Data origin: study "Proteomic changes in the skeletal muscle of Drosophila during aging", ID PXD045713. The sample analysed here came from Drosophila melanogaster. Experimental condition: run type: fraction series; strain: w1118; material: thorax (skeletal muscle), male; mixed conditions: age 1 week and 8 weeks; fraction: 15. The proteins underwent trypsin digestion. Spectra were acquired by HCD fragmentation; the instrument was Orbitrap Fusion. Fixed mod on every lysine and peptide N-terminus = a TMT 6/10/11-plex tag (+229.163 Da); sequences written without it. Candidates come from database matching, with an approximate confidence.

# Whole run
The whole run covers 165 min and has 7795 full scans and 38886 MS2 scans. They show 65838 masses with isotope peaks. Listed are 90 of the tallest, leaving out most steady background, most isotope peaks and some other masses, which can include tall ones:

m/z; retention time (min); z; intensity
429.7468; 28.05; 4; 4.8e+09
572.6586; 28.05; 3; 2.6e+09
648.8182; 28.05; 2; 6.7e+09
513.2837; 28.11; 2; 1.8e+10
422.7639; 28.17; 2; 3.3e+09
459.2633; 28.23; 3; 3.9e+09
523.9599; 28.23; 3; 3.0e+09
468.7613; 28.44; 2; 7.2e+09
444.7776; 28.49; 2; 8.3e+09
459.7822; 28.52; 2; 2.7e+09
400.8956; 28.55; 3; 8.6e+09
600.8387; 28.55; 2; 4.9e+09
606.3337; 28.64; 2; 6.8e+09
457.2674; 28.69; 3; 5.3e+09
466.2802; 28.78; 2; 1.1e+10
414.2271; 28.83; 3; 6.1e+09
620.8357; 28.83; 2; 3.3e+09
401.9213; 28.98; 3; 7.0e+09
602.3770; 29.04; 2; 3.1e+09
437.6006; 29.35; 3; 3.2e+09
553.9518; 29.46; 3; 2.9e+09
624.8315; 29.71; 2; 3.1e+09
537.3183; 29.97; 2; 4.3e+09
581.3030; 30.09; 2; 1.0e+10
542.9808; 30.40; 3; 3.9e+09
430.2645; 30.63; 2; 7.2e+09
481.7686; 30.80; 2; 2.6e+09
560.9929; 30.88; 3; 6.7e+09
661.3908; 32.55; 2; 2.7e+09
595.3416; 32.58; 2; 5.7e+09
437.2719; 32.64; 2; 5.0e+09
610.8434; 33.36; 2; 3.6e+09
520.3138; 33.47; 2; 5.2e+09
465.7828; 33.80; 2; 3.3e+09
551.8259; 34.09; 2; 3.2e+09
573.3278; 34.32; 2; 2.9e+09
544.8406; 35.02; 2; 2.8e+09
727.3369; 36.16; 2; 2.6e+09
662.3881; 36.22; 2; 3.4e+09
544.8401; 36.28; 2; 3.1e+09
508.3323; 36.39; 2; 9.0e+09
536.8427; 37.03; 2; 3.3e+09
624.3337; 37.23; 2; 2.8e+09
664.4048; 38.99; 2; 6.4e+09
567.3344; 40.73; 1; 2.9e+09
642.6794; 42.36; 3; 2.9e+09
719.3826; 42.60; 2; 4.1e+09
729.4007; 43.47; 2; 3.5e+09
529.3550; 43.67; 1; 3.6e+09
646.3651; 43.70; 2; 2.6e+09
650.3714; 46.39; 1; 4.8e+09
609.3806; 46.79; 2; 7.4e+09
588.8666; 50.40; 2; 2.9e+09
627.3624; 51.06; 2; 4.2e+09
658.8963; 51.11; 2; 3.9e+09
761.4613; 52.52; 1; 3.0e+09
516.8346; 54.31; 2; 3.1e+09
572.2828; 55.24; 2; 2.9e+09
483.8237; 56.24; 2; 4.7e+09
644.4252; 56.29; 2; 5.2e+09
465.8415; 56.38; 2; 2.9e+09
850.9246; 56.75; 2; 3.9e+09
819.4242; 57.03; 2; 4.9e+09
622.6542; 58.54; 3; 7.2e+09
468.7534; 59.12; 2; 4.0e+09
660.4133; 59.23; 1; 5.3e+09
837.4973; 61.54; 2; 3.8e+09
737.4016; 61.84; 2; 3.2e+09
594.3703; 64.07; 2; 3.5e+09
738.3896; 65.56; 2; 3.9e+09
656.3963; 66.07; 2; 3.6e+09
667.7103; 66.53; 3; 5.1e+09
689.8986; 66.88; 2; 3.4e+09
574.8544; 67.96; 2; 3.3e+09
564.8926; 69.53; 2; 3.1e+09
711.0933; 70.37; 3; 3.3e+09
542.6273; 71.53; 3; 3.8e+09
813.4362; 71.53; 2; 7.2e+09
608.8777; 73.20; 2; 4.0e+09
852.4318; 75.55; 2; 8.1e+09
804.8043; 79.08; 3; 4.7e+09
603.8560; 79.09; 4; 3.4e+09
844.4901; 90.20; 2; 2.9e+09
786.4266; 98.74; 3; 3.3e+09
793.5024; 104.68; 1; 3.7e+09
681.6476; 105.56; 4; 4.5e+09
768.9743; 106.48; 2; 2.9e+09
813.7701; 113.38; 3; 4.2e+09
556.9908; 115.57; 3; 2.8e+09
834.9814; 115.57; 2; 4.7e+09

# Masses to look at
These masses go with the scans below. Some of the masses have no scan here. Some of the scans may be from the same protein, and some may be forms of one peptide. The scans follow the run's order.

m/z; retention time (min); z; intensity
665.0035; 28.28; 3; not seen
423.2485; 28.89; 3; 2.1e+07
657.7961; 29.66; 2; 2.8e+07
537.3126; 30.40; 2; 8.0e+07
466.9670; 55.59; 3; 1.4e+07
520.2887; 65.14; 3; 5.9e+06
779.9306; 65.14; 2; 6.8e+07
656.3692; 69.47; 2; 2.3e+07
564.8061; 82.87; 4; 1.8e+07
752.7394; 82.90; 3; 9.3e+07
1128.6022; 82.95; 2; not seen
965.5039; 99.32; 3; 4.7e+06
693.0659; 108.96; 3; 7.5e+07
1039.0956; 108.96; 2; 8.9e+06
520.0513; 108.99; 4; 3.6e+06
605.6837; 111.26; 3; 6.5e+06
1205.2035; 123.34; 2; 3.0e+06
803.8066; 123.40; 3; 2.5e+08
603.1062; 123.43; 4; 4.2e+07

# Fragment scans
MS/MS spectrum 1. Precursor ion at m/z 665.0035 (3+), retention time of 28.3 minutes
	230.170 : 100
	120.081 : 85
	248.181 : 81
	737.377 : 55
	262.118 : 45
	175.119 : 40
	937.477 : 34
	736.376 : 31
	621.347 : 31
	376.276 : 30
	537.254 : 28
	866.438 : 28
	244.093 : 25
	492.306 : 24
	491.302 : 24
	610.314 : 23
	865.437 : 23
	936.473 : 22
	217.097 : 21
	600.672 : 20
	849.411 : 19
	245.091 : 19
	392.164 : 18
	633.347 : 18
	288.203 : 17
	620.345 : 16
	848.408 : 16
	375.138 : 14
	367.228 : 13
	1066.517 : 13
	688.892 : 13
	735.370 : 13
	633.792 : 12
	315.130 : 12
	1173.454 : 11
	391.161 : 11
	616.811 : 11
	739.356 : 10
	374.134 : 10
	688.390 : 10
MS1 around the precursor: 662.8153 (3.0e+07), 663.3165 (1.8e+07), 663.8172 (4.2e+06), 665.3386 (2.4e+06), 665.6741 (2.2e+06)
Best candidate: HQDEPEQQQQVEIR
Confidence: 90%
Runners-up: none close
Annotation: y1 = 175.119 | tag ion = 230.170 | y2 = 288.203 | b1 = 367.228 | b3 = 610.314 | b4 = 739.356

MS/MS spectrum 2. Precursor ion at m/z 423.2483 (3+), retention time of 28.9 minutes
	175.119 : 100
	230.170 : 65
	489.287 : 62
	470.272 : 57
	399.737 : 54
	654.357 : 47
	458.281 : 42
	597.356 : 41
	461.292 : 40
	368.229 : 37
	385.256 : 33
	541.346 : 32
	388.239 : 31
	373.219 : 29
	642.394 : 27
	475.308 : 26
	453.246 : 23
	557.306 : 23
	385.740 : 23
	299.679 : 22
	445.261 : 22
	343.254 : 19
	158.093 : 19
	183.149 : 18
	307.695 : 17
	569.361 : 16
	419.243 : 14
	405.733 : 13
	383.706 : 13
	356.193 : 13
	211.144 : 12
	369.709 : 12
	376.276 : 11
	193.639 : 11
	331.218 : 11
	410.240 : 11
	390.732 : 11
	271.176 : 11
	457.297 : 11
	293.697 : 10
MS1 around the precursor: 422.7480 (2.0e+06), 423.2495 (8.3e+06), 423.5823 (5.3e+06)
Best candidate: TGTHTGVPLR
Confidence: 99%
Runners-up: none close
Annotation: y1-17 = 158.093 | y1 = 175.119 | tag ion = 230.170 | y5(2+) = 271.176 | b1 = 331.218 | y3-17 = 368.229 | b6-18(2+) = 383.706 | y3 = 385.256 | b2 = 388.239 | a3 = 461.292 | b3 = 489.287 | y5 = 541.346 | y6 = 642.394

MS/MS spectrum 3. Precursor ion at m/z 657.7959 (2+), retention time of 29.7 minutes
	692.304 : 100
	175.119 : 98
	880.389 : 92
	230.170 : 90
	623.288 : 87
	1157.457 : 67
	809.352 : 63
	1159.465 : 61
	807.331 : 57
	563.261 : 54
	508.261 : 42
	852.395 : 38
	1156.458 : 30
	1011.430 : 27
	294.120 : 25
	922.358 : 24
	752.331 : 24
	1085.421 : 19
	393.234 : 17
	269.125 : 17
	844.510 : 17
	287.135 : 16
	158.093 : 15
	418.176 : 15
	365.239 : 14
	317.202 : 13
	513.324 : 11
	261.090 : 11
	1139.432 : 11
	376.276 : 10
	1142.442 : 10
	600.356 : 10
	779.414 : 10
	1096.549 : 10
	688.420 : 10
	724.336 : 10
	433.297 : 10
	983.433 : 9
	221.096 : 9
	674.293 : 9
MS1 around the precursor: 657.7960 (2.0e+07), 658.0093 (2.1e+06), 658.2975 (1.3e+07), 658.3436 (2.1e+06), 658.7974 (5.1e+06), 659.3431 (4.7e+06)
Best candidate: YDDEGAMER
Confidence: 99%
Runners-up: none close
Annotation: y1-17 = 158.093 | y1 = 175.119 | tag ion = 230.170 | int. ME = 261.090 | y2-17 = 287.135 | a1 = 365.239 | b1 = 393.234 | y3-17 = 418.176 | b2 = 508.261 | y5 = 563.261 | b3 = 623.288 | y6-18 = 674.293 | y6 = 692.304 | a4 = 724.336 | b4 = 752.331 | y7 = 807.331 | b5 = 809.352 | a6 = 852.395 | b6 = 880.389 | y8 = 922.358 | a7 = 983.433 | b7 = 1011.430

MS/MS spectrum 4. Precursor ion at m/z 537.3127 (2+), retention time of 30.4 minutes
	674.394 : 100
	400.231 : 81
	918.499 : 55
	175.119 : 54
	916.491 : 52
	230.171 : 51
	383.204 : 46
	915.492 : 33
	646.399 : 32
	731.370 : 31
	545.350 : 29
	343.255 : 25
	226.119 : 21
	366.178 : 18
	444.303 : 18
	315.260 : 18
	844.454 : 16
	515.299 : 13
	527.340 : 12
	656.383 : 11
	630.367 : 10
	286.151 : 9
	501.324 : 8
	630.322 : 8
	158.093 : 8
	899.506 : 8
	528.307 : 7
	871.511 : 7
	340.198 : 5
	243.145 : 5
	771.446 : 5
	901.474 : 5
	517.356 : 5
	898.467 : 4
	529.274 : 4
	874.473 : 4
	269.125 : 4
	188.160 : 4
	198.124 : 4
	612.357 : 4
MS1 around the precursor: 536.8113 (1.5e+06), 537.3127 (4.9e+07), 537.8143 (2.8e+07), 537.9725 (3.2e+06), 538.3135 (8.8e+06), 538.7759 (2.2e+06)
Best candidate: LTTEPQR
Confidence: 99%
Runners-up: none close
Annotation: y1-17 = 158.093 | y1 = 175.119 | int. PQ-28 = 198.124 | int. PQ = 226.119 | tag ion = 230.171 | y2-17 = 286.151 | a1 = 315.260 | b1 = 343.255 | y3-17 = 383.204 | y3 = 400.231 | b2 = 444.303 | a3 = 517.356 | b3-18 = 527.340 | parent-18(2+) = 528.307 | y4 = 529.274 | b3 = 545.350 | y5 = 630.322 | a4 = 646.399 | b4-18 = 656.383 | b4 = 674.394 | y6 = 731.370 | b5 = 771.446 | a6 = 871.511 | b6 = 899.506

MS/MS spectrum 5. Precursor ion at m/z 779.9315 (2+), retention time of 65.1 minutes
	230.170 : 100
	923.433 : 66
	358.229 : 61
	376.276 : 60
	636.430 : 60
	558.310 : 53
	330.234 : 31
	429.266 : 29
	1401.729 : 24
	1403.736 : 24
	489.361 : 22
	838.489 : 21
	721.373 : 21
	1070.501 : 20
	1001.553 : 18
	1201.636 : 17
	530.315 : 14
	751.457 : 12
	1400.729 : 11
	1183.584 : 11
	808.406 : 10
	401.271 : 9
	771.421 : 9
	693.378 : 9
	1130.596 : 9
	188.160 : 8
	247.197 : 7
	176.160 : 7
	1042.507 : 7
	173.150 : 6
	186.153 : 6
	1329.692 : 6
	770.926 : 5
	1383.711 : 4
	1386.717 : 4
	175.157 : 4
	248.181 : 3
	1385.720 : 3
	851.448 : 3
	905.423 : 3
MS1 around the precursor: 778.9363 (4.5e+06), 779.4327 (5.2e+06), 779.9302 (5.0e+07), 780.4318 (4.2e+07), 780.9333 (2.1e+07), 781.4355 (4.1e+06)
Best candidate: QAEYSDFLK
Confidence: 99%
Runners-up: none close
Annotation: tag ion = 230.170 | a1 = 330.234 | b1 = 358.229 | y1 = 376.276 | a2 = 401.271 | b2 = 429.266 | y2 = 489.361 | a3 = 530.315 | b3 = 558.310 | y3 = 636.430 | a4 = 693.378 | b4 = 721.373 | y4 = 751.457 | parent-18(2+) = 770.926 | parent-17(2+) = 771.421 | b5 = 808.406 | y5 = 838.489 | b6-18 = 905.423 | b6 = 923.433 | y6 = 1001.553 | a7 = 1042.507 | b7 = 1070.501 | y7 = 1130.596 | b8 = 1183.584 | y8 = 1201.636

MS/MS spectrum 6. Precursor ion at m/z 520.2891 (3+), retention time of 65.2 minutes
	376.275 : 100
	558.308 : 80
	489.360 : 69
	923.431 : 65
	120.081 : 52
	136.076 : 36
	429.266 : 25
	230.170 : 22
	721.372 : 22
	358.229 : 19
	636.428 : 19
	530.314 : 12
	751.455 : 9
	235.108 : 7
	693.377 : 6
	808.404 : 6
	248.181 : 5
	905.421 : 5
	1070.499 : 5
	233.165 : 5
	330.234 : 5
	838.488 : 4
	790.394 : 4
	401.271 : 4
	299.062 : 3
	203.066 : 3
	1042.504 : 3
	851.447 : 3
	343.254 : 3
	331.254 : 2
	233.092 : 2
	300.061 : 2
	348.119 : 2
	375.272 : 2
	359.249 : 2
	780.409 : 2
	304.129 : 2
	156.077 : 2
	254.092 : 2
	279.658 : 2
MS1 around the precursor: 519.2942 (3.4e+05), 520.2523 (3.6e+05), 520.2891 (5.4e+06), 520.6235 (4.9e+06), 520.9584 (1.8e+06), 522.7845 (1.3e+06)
Same neutral mass as scan 5, in a different charge state and at about the same time. Recurring here: that scan's b5, b6, b7, y1, y2, y3, y4 and y5.
Best candidate: QAEYSDFLK
Confidence: 99%
Runners-up: none close
Annotation: Imm-F = 120.081 | Imm-Y = 136.076 | int. SD = 203.066 | tag ion = 230.170 | a1 = 330.234 | b1 = 358.229 | y1-17 = 359.249 | y1 = 376.275 | a2 = 401.271 | b2 = 429.266 | y2 = 489.360 | a3 = 530.314 | b3 = 558.308 | y3 = 636.428 | a4 = 693.377 | b4 = 721.372 | y4 = 751.455 | a5 = 780.409 | b5-18 = 790.394 | b5 = 808.404 | y5 = 838.488 | b6-18 = 905.421 | b6 = 923.431 | a7 = 1042.504 | b7 = 1070.499

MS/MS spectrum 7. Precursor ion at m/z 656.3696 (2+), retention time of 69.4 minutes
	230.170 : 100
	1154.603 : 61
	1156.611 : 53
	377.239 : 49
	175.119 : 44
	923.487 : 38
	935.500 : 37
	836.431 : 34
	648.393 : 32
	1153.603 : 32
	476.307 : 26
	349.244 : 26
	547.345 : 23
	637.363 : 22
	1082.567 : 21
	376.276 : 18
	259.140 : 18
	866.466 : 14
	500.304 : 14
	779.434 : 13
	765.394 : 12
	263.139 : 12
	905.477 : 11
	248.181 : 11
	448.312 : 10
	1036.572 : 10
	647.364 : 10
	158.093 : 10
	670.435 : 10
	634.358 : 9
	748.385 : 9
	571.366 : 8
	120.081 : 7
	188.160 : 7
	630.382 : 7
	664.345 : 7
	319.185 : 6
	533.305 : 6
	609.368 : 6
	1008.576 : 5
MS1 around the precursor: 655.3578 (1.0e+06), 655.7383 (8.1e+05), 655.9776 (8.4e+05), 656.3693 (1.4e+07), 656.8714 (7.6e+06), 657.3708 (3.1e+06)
Best candidate: FVATMSGLTR
Confidence: 99%
Runners-up: none close
Annotation: Imm-F = 120.081 | y1-17 = 158.093 | y1 = 175.119 | tag ion = 230.170 | y2-17 = 259.140 | a1 = 349.244 | b1 = 377.239 | a2 = 448.312 | b2 = 476.307 | y5 = 533.305 | b3 = 547.345 | b4-18 = 630.382 | parent-18(2+) = 647.364 | b4 = 648.393 | y6 = 664.345 | y7 = 765.394 | b5 = 779.434 | y8 = 836.431 | b6 = 866.466 | b7-18 = 905.477 | b7 = 923.487 | y9 = 935.500 | a8 = 1008.576 | b8 = 1036.572

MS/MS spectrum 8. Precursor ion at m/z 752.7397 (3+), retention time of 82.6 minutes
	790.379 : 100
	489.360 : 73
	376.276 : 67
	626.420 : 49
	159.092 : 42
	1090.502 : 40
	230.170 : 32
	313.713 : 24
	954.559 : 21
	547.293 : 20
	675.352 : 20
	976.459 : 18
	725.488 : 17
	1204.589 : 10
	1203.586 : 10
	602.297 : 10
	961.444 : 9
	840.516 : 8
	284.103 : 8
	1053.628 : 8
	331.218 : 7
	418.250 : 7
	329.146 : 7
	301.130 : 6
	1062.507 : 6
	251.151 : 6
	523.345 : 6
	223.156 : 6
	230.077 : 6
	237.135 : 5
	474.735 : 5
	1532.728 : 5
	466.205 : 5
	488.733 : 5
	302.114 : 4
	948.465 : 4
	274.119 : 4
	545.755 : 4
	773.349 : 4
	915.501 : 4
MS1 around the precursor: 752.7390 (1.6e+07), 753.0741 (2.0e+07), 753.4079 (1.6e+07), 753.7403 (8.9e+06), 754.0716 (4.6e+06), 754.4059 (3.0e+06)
Best candidate: TSEQDWNLVNDVHLK
Confidence: 99%
Runners-up: none close
Annotation: Imm-W = 159.092 | int. HL-28 = 223.156 | int. ND = 230.077 | tag ion = 230.170 | int. VH = 237.135 | int. HL = 251.151 | int. DW-28 = 274.119 | int. WN = 301.130 | int. DW = 302.114 | y3(2+) = 313.713 | int. VND = 329.146 | b1 = 331.218 | y1 = 376.276 | b2 = 418.250 | int. NDVH = 466.205 | y2 = 489.360 | b3 = 547.293 | y3 = 626.420 | b4 = 675.352 | y4 = 725.488 | b5-17 = 773.349 | b5 = 790.379 | y5 = 840.516 | a6 = 948.465 | y6 = 954.559 | b6 = 976.459 | y7 = 1053.628 | a7 = 1062.507 | b7 = 1090.502 | b8 = 1203.586 | b8 13C = 1204.589

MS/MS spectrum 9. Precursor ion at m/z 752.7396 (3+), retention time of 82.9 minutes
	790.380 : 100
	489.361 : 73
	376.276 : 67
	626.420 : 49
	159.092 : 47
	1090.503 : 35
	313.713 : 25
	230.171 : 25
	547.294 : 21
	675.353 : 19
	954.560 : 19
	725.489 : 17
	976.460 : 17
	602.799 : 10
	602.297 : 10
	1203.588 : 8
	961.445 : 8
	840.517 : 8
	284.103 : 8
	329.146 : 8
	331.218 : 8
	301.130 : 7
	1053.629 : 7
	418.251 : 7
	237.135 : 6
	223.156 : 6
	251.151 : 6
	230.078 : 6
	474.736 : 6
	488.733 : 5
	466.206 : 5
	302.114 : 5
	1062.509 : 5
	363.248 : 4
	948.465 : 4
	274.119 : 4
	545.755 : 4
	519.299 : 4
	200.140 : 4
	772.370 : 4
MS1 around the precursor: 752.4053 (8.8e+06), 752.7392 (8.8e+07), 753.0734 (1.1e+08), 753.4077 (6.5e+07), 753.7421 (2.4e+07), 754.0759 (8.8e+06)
The same precursor as scan 8 and at about the same time. Shared peaks include that scan's y1, y2, y3, y3(2+), y4, y5, y6 and y7.
Best candidate: TSEQDWNLVNDVHLK
Confidence: 99%
Runners-up: none close
Annotation: Imm-W = 159.092 | int. HL-28 = 223.156 | int. ND = 230.078 | tag ion = 230.171 | int. VH = 237.135 | int. HL = 251.151 | int. DW-28 = 274.119 | int. WN = 301.130 | int. DW = 302.114 | y3(2+) = 313.713 | int. VND = 329.146 | b1 = 331.218 | y4(2+) = 363.248 | y1 = 376.276 | b2 = 418.251 | int. NDVH = 466.206 | y2 = 489.361 | a3 = 519.299 | b3 = 547.294 | y3 = 626.420 | b4 = 675.353 | y4 = 725.489 | b5-18 = 772.370 | b5 = 790.380 | y5 = 840.517 | a6 = 948.465 | y6 = 954.560 | b6 = 976.460 | y7 = 1053.629 | a7 = 1062.509 | b7 = 1090.503 | b8 = 1203.588

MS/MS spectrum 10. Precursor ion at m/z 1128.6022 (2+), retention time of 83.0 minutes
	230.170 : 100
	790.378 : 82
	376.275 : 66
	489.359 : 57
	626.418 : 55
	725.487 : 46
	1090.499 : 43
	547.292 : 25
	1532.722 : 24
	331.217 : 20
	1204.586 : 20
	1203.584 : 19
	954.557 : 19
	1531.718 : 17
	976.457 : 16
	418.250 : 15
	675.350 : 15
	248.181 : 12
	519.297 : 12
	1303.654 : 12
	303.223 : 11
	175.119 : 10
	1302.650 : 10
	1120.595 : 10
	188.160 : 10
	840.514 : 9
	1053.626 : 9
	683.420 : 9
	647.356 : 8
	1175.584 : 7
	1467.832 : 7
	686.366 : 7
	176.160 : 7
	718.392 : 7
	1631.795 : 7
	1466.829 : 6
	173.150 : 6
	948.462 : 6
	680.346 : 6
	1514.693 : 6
The same neutral mass as scan 9, at another charge and at about the same time. Shared peaks include that scan's b8, y1, y2, y3, y4, y5, y6 and y7.
Best candidate: TSEQDWNLVNDVHLK
Confidence: 99%
Runners-up: none close
Annotation: tag ion = 230.170 | a1 = 303.223 | b1 = 331.217 | y1 = 376.275 | b2 = 418.250 | y2 = 489.359 | a3 = 519.297 | b3 = 547.292 | y3 = 626.418 | a4 = 647.356 | b4 = 675.350 | y4 = 725.487 | b5 = 790.378 | y5 = 840.514 | a6 = 948.462 | y6 = 954.557 | b6 = 976.457 | y7 = 1053.626 | b7 = 1090.499 | a8 = 1175.584 | b8 = 1203.584 | b8 13C = 1204.586 | b9 = 1302.650 | b9 13C = 1303.654 | y10 = 1466.829 | y10 13C = 1467.832 | b11-17 = 1514.693 | b11 = 1531.718 | b11 13C = 1532.722

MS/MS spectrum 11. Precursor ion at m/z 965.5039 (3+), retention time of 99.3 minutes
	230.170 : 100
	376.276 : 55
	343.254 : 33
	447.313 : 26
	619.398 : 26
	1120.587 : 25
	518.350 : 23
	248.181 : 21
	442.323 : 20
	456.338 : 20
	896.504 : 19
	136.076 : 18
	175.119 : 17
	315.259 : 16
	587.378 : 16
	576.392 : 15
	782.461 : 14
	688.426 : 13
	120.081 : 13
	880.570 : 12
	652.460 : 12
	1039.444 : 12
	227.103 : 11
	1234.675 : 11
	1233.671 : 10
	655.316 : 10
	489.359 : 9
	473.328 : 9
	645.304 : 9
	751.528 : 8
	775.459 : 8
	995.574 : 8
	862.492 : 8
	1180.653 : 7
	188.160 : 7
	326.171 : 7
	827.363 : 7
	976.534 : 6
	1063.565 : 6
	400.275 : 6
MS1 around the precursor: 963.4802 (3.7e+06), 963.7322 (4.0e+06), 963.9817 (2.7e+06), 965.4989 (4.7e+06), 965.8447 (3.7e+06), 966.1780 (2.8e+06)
Best candidate: IIMTSSNSGIYGNFGQVNYTAAK
Confidence: 90%
Runners-up: none close
Annotation: Imm-F = 120.081 | Imm-Y = 136.076 | tag ion = 230.170 | a1 = 315.259 | b1 = 343.254 | y1 = 376.276 | y2 = 447.313 | b2 = 456.338 | y3 = 518.350 | b3 = 587.378 | y4 = 619.398 | b4 = 688.426 | b5 = 775.459 | y5 = 782.461 | b6 = 862.492 | y6 = 896.504 | b7 = 976.534 | y7 = 995.574 | b8 = 1063.565 | b9 = 1120.587 | y9 = 1180.653 | b10 = 1233.671 | b10 13C = 1234.675

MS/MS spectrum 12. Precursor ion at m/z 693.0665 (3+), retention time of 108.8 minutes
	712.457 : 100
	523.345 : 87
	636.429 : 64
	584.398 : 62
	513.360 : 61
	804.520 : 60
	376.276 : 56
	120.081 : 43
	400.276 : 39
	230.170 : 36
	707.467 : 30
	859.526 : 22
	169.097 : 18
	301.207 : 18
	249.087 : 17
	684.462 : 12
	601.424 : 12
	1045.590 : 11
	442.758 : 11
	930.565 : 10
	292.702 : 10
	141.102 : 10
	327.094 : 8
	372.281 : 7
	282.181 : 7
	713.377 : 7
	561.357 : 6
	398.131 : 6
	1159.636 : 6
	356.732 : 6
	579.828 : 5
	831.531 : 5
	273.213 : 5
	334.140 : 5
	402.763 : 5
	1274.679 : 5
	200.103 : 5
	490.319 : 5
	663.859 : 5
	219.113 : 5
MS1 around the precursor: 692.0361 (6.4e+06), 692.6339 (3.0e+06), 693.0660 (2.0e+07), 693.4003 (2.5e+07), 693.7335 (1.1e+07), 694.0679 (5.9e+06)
Best candidate: AVLAQFADNNPALFK
Confidence: 99%
Runners-up: none close
Annotation: Imm-F = 120.081 | int. PA-28 = 141.102 | int. PA = 169.097 | int. AQ = 200.103 | int. FA = 219.113 | tag ion = 230.170 | a1 = 273.213 | int. PAL = 282.181 | b1 = 301.207 | int. FAD = 334.140 | a2 = 372.281 | y1 = 376.276 | b2 = 400.276 | y5(2+) = 402.763 | b3 = 513.360 | y2 = 523.345 | b4 = 584.398 | y3 = 636.429 | a5 = 684.462 | y4 = 707.467 | b5 = 712.457 | y5 = 804.520 | a6 = 831.531 | b6 = 859.526 | b7 = 930.565 | b8 = 1045.590 | b9 = 1159.636

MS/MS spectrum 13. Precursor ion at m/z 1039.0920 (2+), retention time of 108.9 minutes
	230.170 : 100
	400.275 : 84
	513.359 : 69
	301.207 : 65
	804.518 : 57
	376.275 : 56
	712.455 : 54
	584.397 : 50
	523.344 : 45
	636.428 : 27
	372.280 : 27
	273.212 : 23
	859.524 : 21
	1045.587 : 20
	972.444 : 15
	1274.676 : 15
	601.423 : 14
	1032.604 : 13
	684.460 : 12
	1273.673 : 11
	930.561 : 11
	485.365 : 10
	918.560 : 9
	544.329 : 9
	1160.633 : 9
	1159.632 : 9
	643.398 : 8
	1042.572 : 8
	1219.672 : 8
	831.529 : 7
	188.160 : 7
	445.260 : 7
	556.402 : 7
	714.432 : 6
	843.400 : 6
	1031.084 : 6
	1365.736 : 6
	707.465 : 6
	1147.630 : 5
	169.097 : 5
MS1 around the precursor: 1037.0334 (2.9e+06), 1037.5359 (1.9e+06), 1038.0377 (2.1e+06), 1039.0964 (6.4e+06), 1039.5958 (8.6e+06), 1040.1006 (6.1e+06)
The same neutral mass as scan 12, in a different charge state and at about the same time. Shared peaks include scan 12's b7, b8, b9, y1, y2, y3, y4 and y5.
Best candidate: AVLAQFADNNPALFK
Confidence: 99%
Runners-up: none close
Annotation: int. PA = 169.097 | tag ion = 230.170 | a1 = 273.212 | b1 = 301.207 | a2 = 372.280 | y1 = 376.275 | b2 = 400.275 | a3 = 485.365 | b3 = 513.359 | y2 = 523.344 | a4 = 556.402 | b4 = 584.397 | y3 = 636.428 | a5 = 684.460 | y4 = 707.465 | b5 = 712.455 | y5 = 804.518 | a6 = 831.529 | b6 = 859.524 | y6 = 918.560 | b7 = 930.561 | y7 = 1032.604 | b8 = 1045.587 | y8 = 1147.630 | b9 = 1159.632 | b9 13C = 1160.633 | b10 = 1273.673 | b10 13C = 1274.676 | y10 = 1365.736

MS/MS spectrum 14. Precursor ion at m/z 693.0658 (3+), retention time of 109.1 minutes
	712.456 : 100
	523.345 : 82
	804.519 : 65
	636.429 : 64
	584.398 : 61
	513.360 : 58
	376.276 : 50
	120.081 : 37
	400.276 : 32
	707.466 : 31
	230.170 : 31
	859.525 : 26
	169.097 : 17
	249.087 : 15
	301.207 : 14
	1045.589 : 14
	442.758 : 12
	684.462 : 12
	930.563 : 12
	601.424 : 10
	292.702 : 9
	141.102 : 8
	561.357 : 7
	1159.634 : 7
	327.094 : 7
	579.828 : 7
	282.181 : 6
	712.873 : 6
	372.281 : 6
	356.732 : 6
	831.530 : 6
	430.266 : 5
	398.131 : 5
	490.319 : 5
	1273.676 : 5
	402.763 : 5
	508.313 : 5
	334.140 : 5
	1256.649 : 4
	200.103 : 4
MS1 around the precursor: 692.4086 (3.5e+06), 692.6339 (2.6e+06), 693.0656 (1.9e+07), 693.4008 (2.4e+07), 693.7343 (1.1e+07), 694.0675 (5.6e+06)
Same precursor as scan 12 and at about the same time. Shared peaks include that scan's b8, b9, y1, y2, y3, y4, y5 and y5(2+).
Best candidate: AVLAQFADNNPALFK
Confidence: 99%
Runners-up: none close
Annotation: Imm-F = 120.081 | int. PA-28 = 141.102 | int. PA = 169.097 | int. AQ = 200.103 | tag ion = 230.170 | int. PAL = 282.181 | b1 = 301.207 | int. FAD = 334.140 | a2 = 372.281 | y1 = 376.276 | b2 = 400.276 | y5(2+) = 402.763 | b3 = 513.360 | y2 = 523.345 | b4 = 584.398 | y3 = 636.429 | a5 = 684.462 | y4 = 707.466 | b5 = 712.456 | y5 = 804.519 | a6 = 831.530 | b6 = 859.525 | b7 = 930.563 | b8 = 1045.589 | b9 = 1159.634 | b10-17 = 1256.649 | b10 = 1273.676

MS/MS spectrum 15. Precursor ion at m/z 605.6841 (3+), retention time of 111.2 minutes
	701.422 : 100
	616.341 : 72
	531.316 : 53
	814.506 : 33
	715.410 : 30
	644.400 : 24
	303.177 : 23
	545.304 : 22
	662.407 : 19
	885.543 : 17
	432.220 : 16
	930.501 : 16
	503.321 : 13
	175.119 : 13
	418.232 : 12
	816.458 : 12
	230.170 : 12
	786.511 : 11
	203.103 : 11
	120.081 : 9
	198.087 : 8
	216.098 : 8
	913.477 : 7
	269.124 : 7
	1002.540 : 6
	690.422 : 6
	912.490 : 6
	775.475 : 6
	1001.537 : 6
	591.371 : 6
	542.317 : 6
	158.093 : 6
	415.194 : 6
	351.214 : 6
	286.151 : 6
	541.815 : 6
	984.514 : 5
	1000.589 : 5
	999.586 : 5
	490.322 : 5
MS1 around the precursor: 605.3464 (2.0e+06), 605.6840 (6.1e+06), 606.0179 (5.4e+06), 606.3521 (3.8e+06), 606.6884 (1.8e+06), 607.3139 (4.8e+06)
Best candidate: MGLIGLANTVAIEGAR
Confidence: 99%
Runners-up: none close
Annotation: y1-17 = 158.093 | y1 = 175.119 | int. NT-18 = 198.087 | int. NT = 216.098 | tag ion = 230.170 | y3-17 = 286.151 | y3 = 303.177 | y4-17 = 415.194 | b2 = 418.232 | y4 = 432.220 | a3 = 503.321 | b3 = 531.316 | y5 = 545.304 | y6 = 616.341 | b4 = 644.400 | b5 = 701.422 | y7 = 715.410 | a6 = 786.511 | b6 = 814.506 | y8 = 816.458 | b7 = 885.543 | y9-18 = 912.490 | y9-17 = 913.477 | y9 = 930.501 | y10-17 = 984.514 | b8 = 999.586 | b8 13C = 1000.589 | y10 = 1001.537 | y10 13C = 1002.540

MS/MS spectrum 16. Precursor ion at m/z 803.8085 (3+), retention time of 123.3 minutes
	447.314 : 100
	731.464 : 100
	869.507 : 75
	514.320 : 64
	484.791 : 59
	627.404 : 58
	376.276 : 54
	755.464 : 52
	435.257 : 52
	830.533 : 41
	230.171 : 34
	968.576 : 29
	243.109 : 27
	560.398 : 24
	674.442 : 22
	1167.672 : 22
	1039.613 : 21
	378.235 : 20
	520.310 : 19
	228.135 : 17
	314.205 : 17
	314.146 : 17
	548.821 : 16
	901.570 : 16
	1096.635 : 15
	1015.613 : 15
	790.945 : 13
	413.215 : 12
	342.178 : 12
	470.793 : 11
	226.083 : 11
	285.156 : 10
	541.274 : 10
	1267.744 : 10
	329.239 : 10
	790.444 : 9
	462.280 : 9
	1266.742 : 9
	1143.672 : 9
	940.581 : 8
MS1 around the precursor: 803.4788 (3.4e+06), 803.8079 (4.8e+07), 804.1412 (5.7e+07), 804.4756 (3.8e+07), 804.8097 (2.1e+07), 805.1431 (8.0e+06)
Best candidate: VGGALQNVAGAVQNAVGNIAK
Confidence: 99%
Runners-up: none close
Annotation: int. VQ = 228.135 | tag ion = 230.171 | int. QN = 243.109 | int. NVA = 285.156 | int. QNA = 314.146 | b1 = 329.239 | int. QNV = 342.178 | y1 = 376.276 | int. QNVA = 413.215 | y2 = 447.314 | b4 = 514.320 | y3 = 560.398 | b5 = 627.404 | y4 = 674.442 | y5 = 731.464 | b6 = 755.464 | y6 = 830.533 | b7 = 869.507 | y7 = 901.570 | a8 = 940.581 | b8 = 968.576 | y8 = 1015.613 | b9 = 1039.613 | b10 = 1096.635 | y9 = 1143.672 | b11 = 1167.672 | b12 = 1266.742 | b12 13C = 1267.744

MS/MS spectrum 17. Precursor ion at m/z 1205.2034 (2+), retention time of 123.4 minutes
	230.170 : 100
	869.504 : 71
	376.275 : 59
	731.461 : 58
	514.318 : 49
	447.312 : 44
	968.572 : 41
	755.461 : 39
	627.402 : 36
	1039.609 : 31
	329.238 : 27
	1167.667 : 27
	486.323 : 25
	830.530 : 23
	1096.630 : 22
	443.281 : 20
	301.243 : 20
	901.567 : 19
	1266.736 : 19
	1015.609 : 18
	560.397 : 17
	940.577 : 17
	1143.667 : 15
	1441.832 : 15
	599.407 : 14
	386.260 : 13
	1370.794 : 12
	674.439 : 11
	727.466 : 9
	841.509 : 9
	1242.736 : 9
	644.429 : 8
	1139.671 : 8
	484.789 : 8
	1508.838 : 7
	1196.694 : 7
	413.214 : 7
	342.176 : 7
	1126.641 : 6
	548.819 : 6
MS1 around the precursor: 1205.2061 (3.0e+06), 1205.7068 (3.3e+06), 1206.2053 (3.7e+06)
The same neutral mass as scan 16, at another charge and at about the same time. Recurring here: that scan's y2, y3, y4, y5, y6, y7, y8 and y9.
Best candidate: VGGALQNVAGAVQNAVGNIAK
Confidence: 99%
Runners-up: none close
Annotation: tag ion = 230.170 | a1 = 301.243 | b1 = 329.238 | int. QNV = 342.176 | y1 = 376.275 | b2 = 386.260 | int. QNVA = 413.214 | b3 = 443.281 | y2 = 447.312 | a4 = 486.323 | b4 = 514.318 | y3 = 560.397 | a5 = 599.407 | b5 = 627.402 | y4 = 674.439 | a6 = 727.466 | y5 = 731.461 | b6 = 755.461 | y6 = 830.530 | a7 = 841.509 | b7 = 869.504 | y7 = 901.567 | a8 = 940.577 | b8 = 968.572 | y8 = 1015.609 | b9 = 1039.609 | b10 = 1096.630 | y9-17 = 1126.641 | a11 = 1139.671 | y9 = 1143.667 | b11 = 1167.667 | parent-17(2+) = 1196.694 | y10 = 1242.736 | b12 = 1266.736 | y12 = 1370.794 | y13 = 1441.832 | b14 = 1508.838

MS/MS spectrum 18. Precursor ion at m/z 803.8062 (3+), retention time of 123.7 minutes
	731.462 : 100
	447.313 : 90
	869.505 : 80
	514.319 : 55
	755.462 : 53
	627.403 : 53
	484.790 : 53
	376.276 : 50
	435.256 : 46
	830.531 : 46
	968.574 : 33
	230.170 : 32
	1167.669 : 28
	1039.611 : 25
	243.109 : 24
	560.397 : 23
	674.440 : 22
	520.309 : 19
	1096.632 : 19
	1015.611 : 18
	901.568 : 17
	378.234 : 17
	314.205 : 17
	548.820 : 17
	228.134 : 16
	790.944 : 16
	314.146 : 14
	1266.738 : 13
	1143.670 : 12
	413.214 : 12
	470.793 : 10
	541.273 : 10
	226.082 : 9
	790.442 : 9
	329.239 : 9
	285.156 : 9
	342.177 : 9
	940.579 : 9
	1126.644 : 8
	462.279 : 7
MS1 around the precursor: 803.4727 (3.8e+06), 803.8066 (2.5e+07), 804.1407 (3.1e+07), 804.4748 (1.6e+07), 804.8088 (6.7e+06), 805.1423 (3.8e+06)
The same neutral mass as scan 17, in a different charge state and at about the same time. Recurring here: that scan's y2, y3, y4, y5, y6, y7, y8 and y9.
Best candidate: VGGALQNVAGAVQNAVGNIAK
Confidence: 99%
Runners-up: none close
Annotation: int. VQ = 228.134 | tag ion = 230.170 | int. QN = 243.109 | int. NVA = 285.156 | int. QNA = 314.146 | b1 = 329.239 | int. QNV = 342.177 | y1 = 376.276 | int. QNVA = 413.214 | y2 = 447.313 | b4 = 514.319 | y3 = 560.397 | b5 = 627.403 | y4 = 674.440 | y5 = 731.462 | b6 = 755.462 | y6 = 830.531 | b7 = 869.505 | y7 = 901.568 | a8 = 940.579 | b8 = 968.574 | y8 = 1015.611 | b9 = 1039.611 | b10 = 1096.632 | y9-17 = 1126.644 | y9 = 1143.670 | b11 = 1167.669 | b12 = 1266.738

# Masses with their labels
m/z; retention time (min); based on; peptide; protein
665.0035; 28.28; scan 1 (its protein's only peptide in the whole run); HQDEPEQQQQVEIR; Ttd14 (rests on one peptide)
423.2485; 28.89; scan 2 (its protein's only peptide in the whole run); TGTHTGVPLR; blobby (rests on one peptide)
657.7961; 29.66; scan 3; YDDEGAMER; for
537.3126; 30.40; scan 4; LTTEPQR; Ca-Ma2d
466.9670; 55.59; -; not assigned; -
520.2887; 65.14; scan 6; QAEYSDFLK; for
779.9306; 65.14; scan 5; QAEYSDFLK; for
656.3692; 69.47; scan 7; FVATMSGLTR; Ca-Ma2d
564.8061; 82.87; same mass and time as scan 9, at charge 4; TSEQDWNLVNDVHLK; Mfe2
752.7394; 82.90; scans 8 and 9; TSEQDWNLVNDVHLK; Mfe2
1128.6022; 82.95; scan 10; TSEQDWNLVNDVHLK; Mfe2
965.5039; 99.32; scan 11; IIMTSSNSGIYGNFGQVNYTAAK; Mfe2
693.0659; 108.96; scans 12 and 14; AVLAQFADNNPALFK; Mfe2
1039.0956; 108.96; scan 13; AVLAQFADNNPALFK; Mfe2
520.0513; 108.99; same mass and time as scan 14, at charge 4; AVLAQFADNNPALFK; Mfe2
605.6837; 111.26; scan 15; MGLIGLANTVAIEGAR; Mfe2
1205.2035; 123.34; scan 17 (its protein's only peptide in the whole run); VGGALQNVAGAVQNAVGNIAK; CtsK2 (rests on one peptide)
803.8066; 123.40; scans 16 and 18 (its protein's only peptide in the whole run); VGGALQNVAGAVQNAVGNIAK; CtsK2 (rests on one peptide)
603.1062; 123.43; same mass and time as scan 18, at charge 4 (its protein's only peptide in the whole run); VGGALQNVAGAVQNAVGNIAK; CtsK2 (rests on one peptide)

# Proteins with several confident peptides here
- Scans 3, 5 and 6: 2 peptides of cGMP-dependent protein kinase, isozyme 2 forms cD4/T1/T3A/T3B (for, Q03043). These scans cover residues 626-634 and 754-762 of its 1088 residues.
- Scans 4 and 7: 2 peptides of Ca[2+] channel Muscle-specific alpha2/delta subunit, isoform A (Ca-Ma2d, Q8IP22). These scans cover residues 814-823 and 1142-1148 of its 1215 residues.
- Scans 8, 9, 10, 11, 12, 13, 14 and 15: 4 peptides of Peroxisomal multifunctional enzyme type 2 (Mfe2, Q9VXJ0). These scans cover residues 114-128, 149-187 and 529-543 of its 598 residues.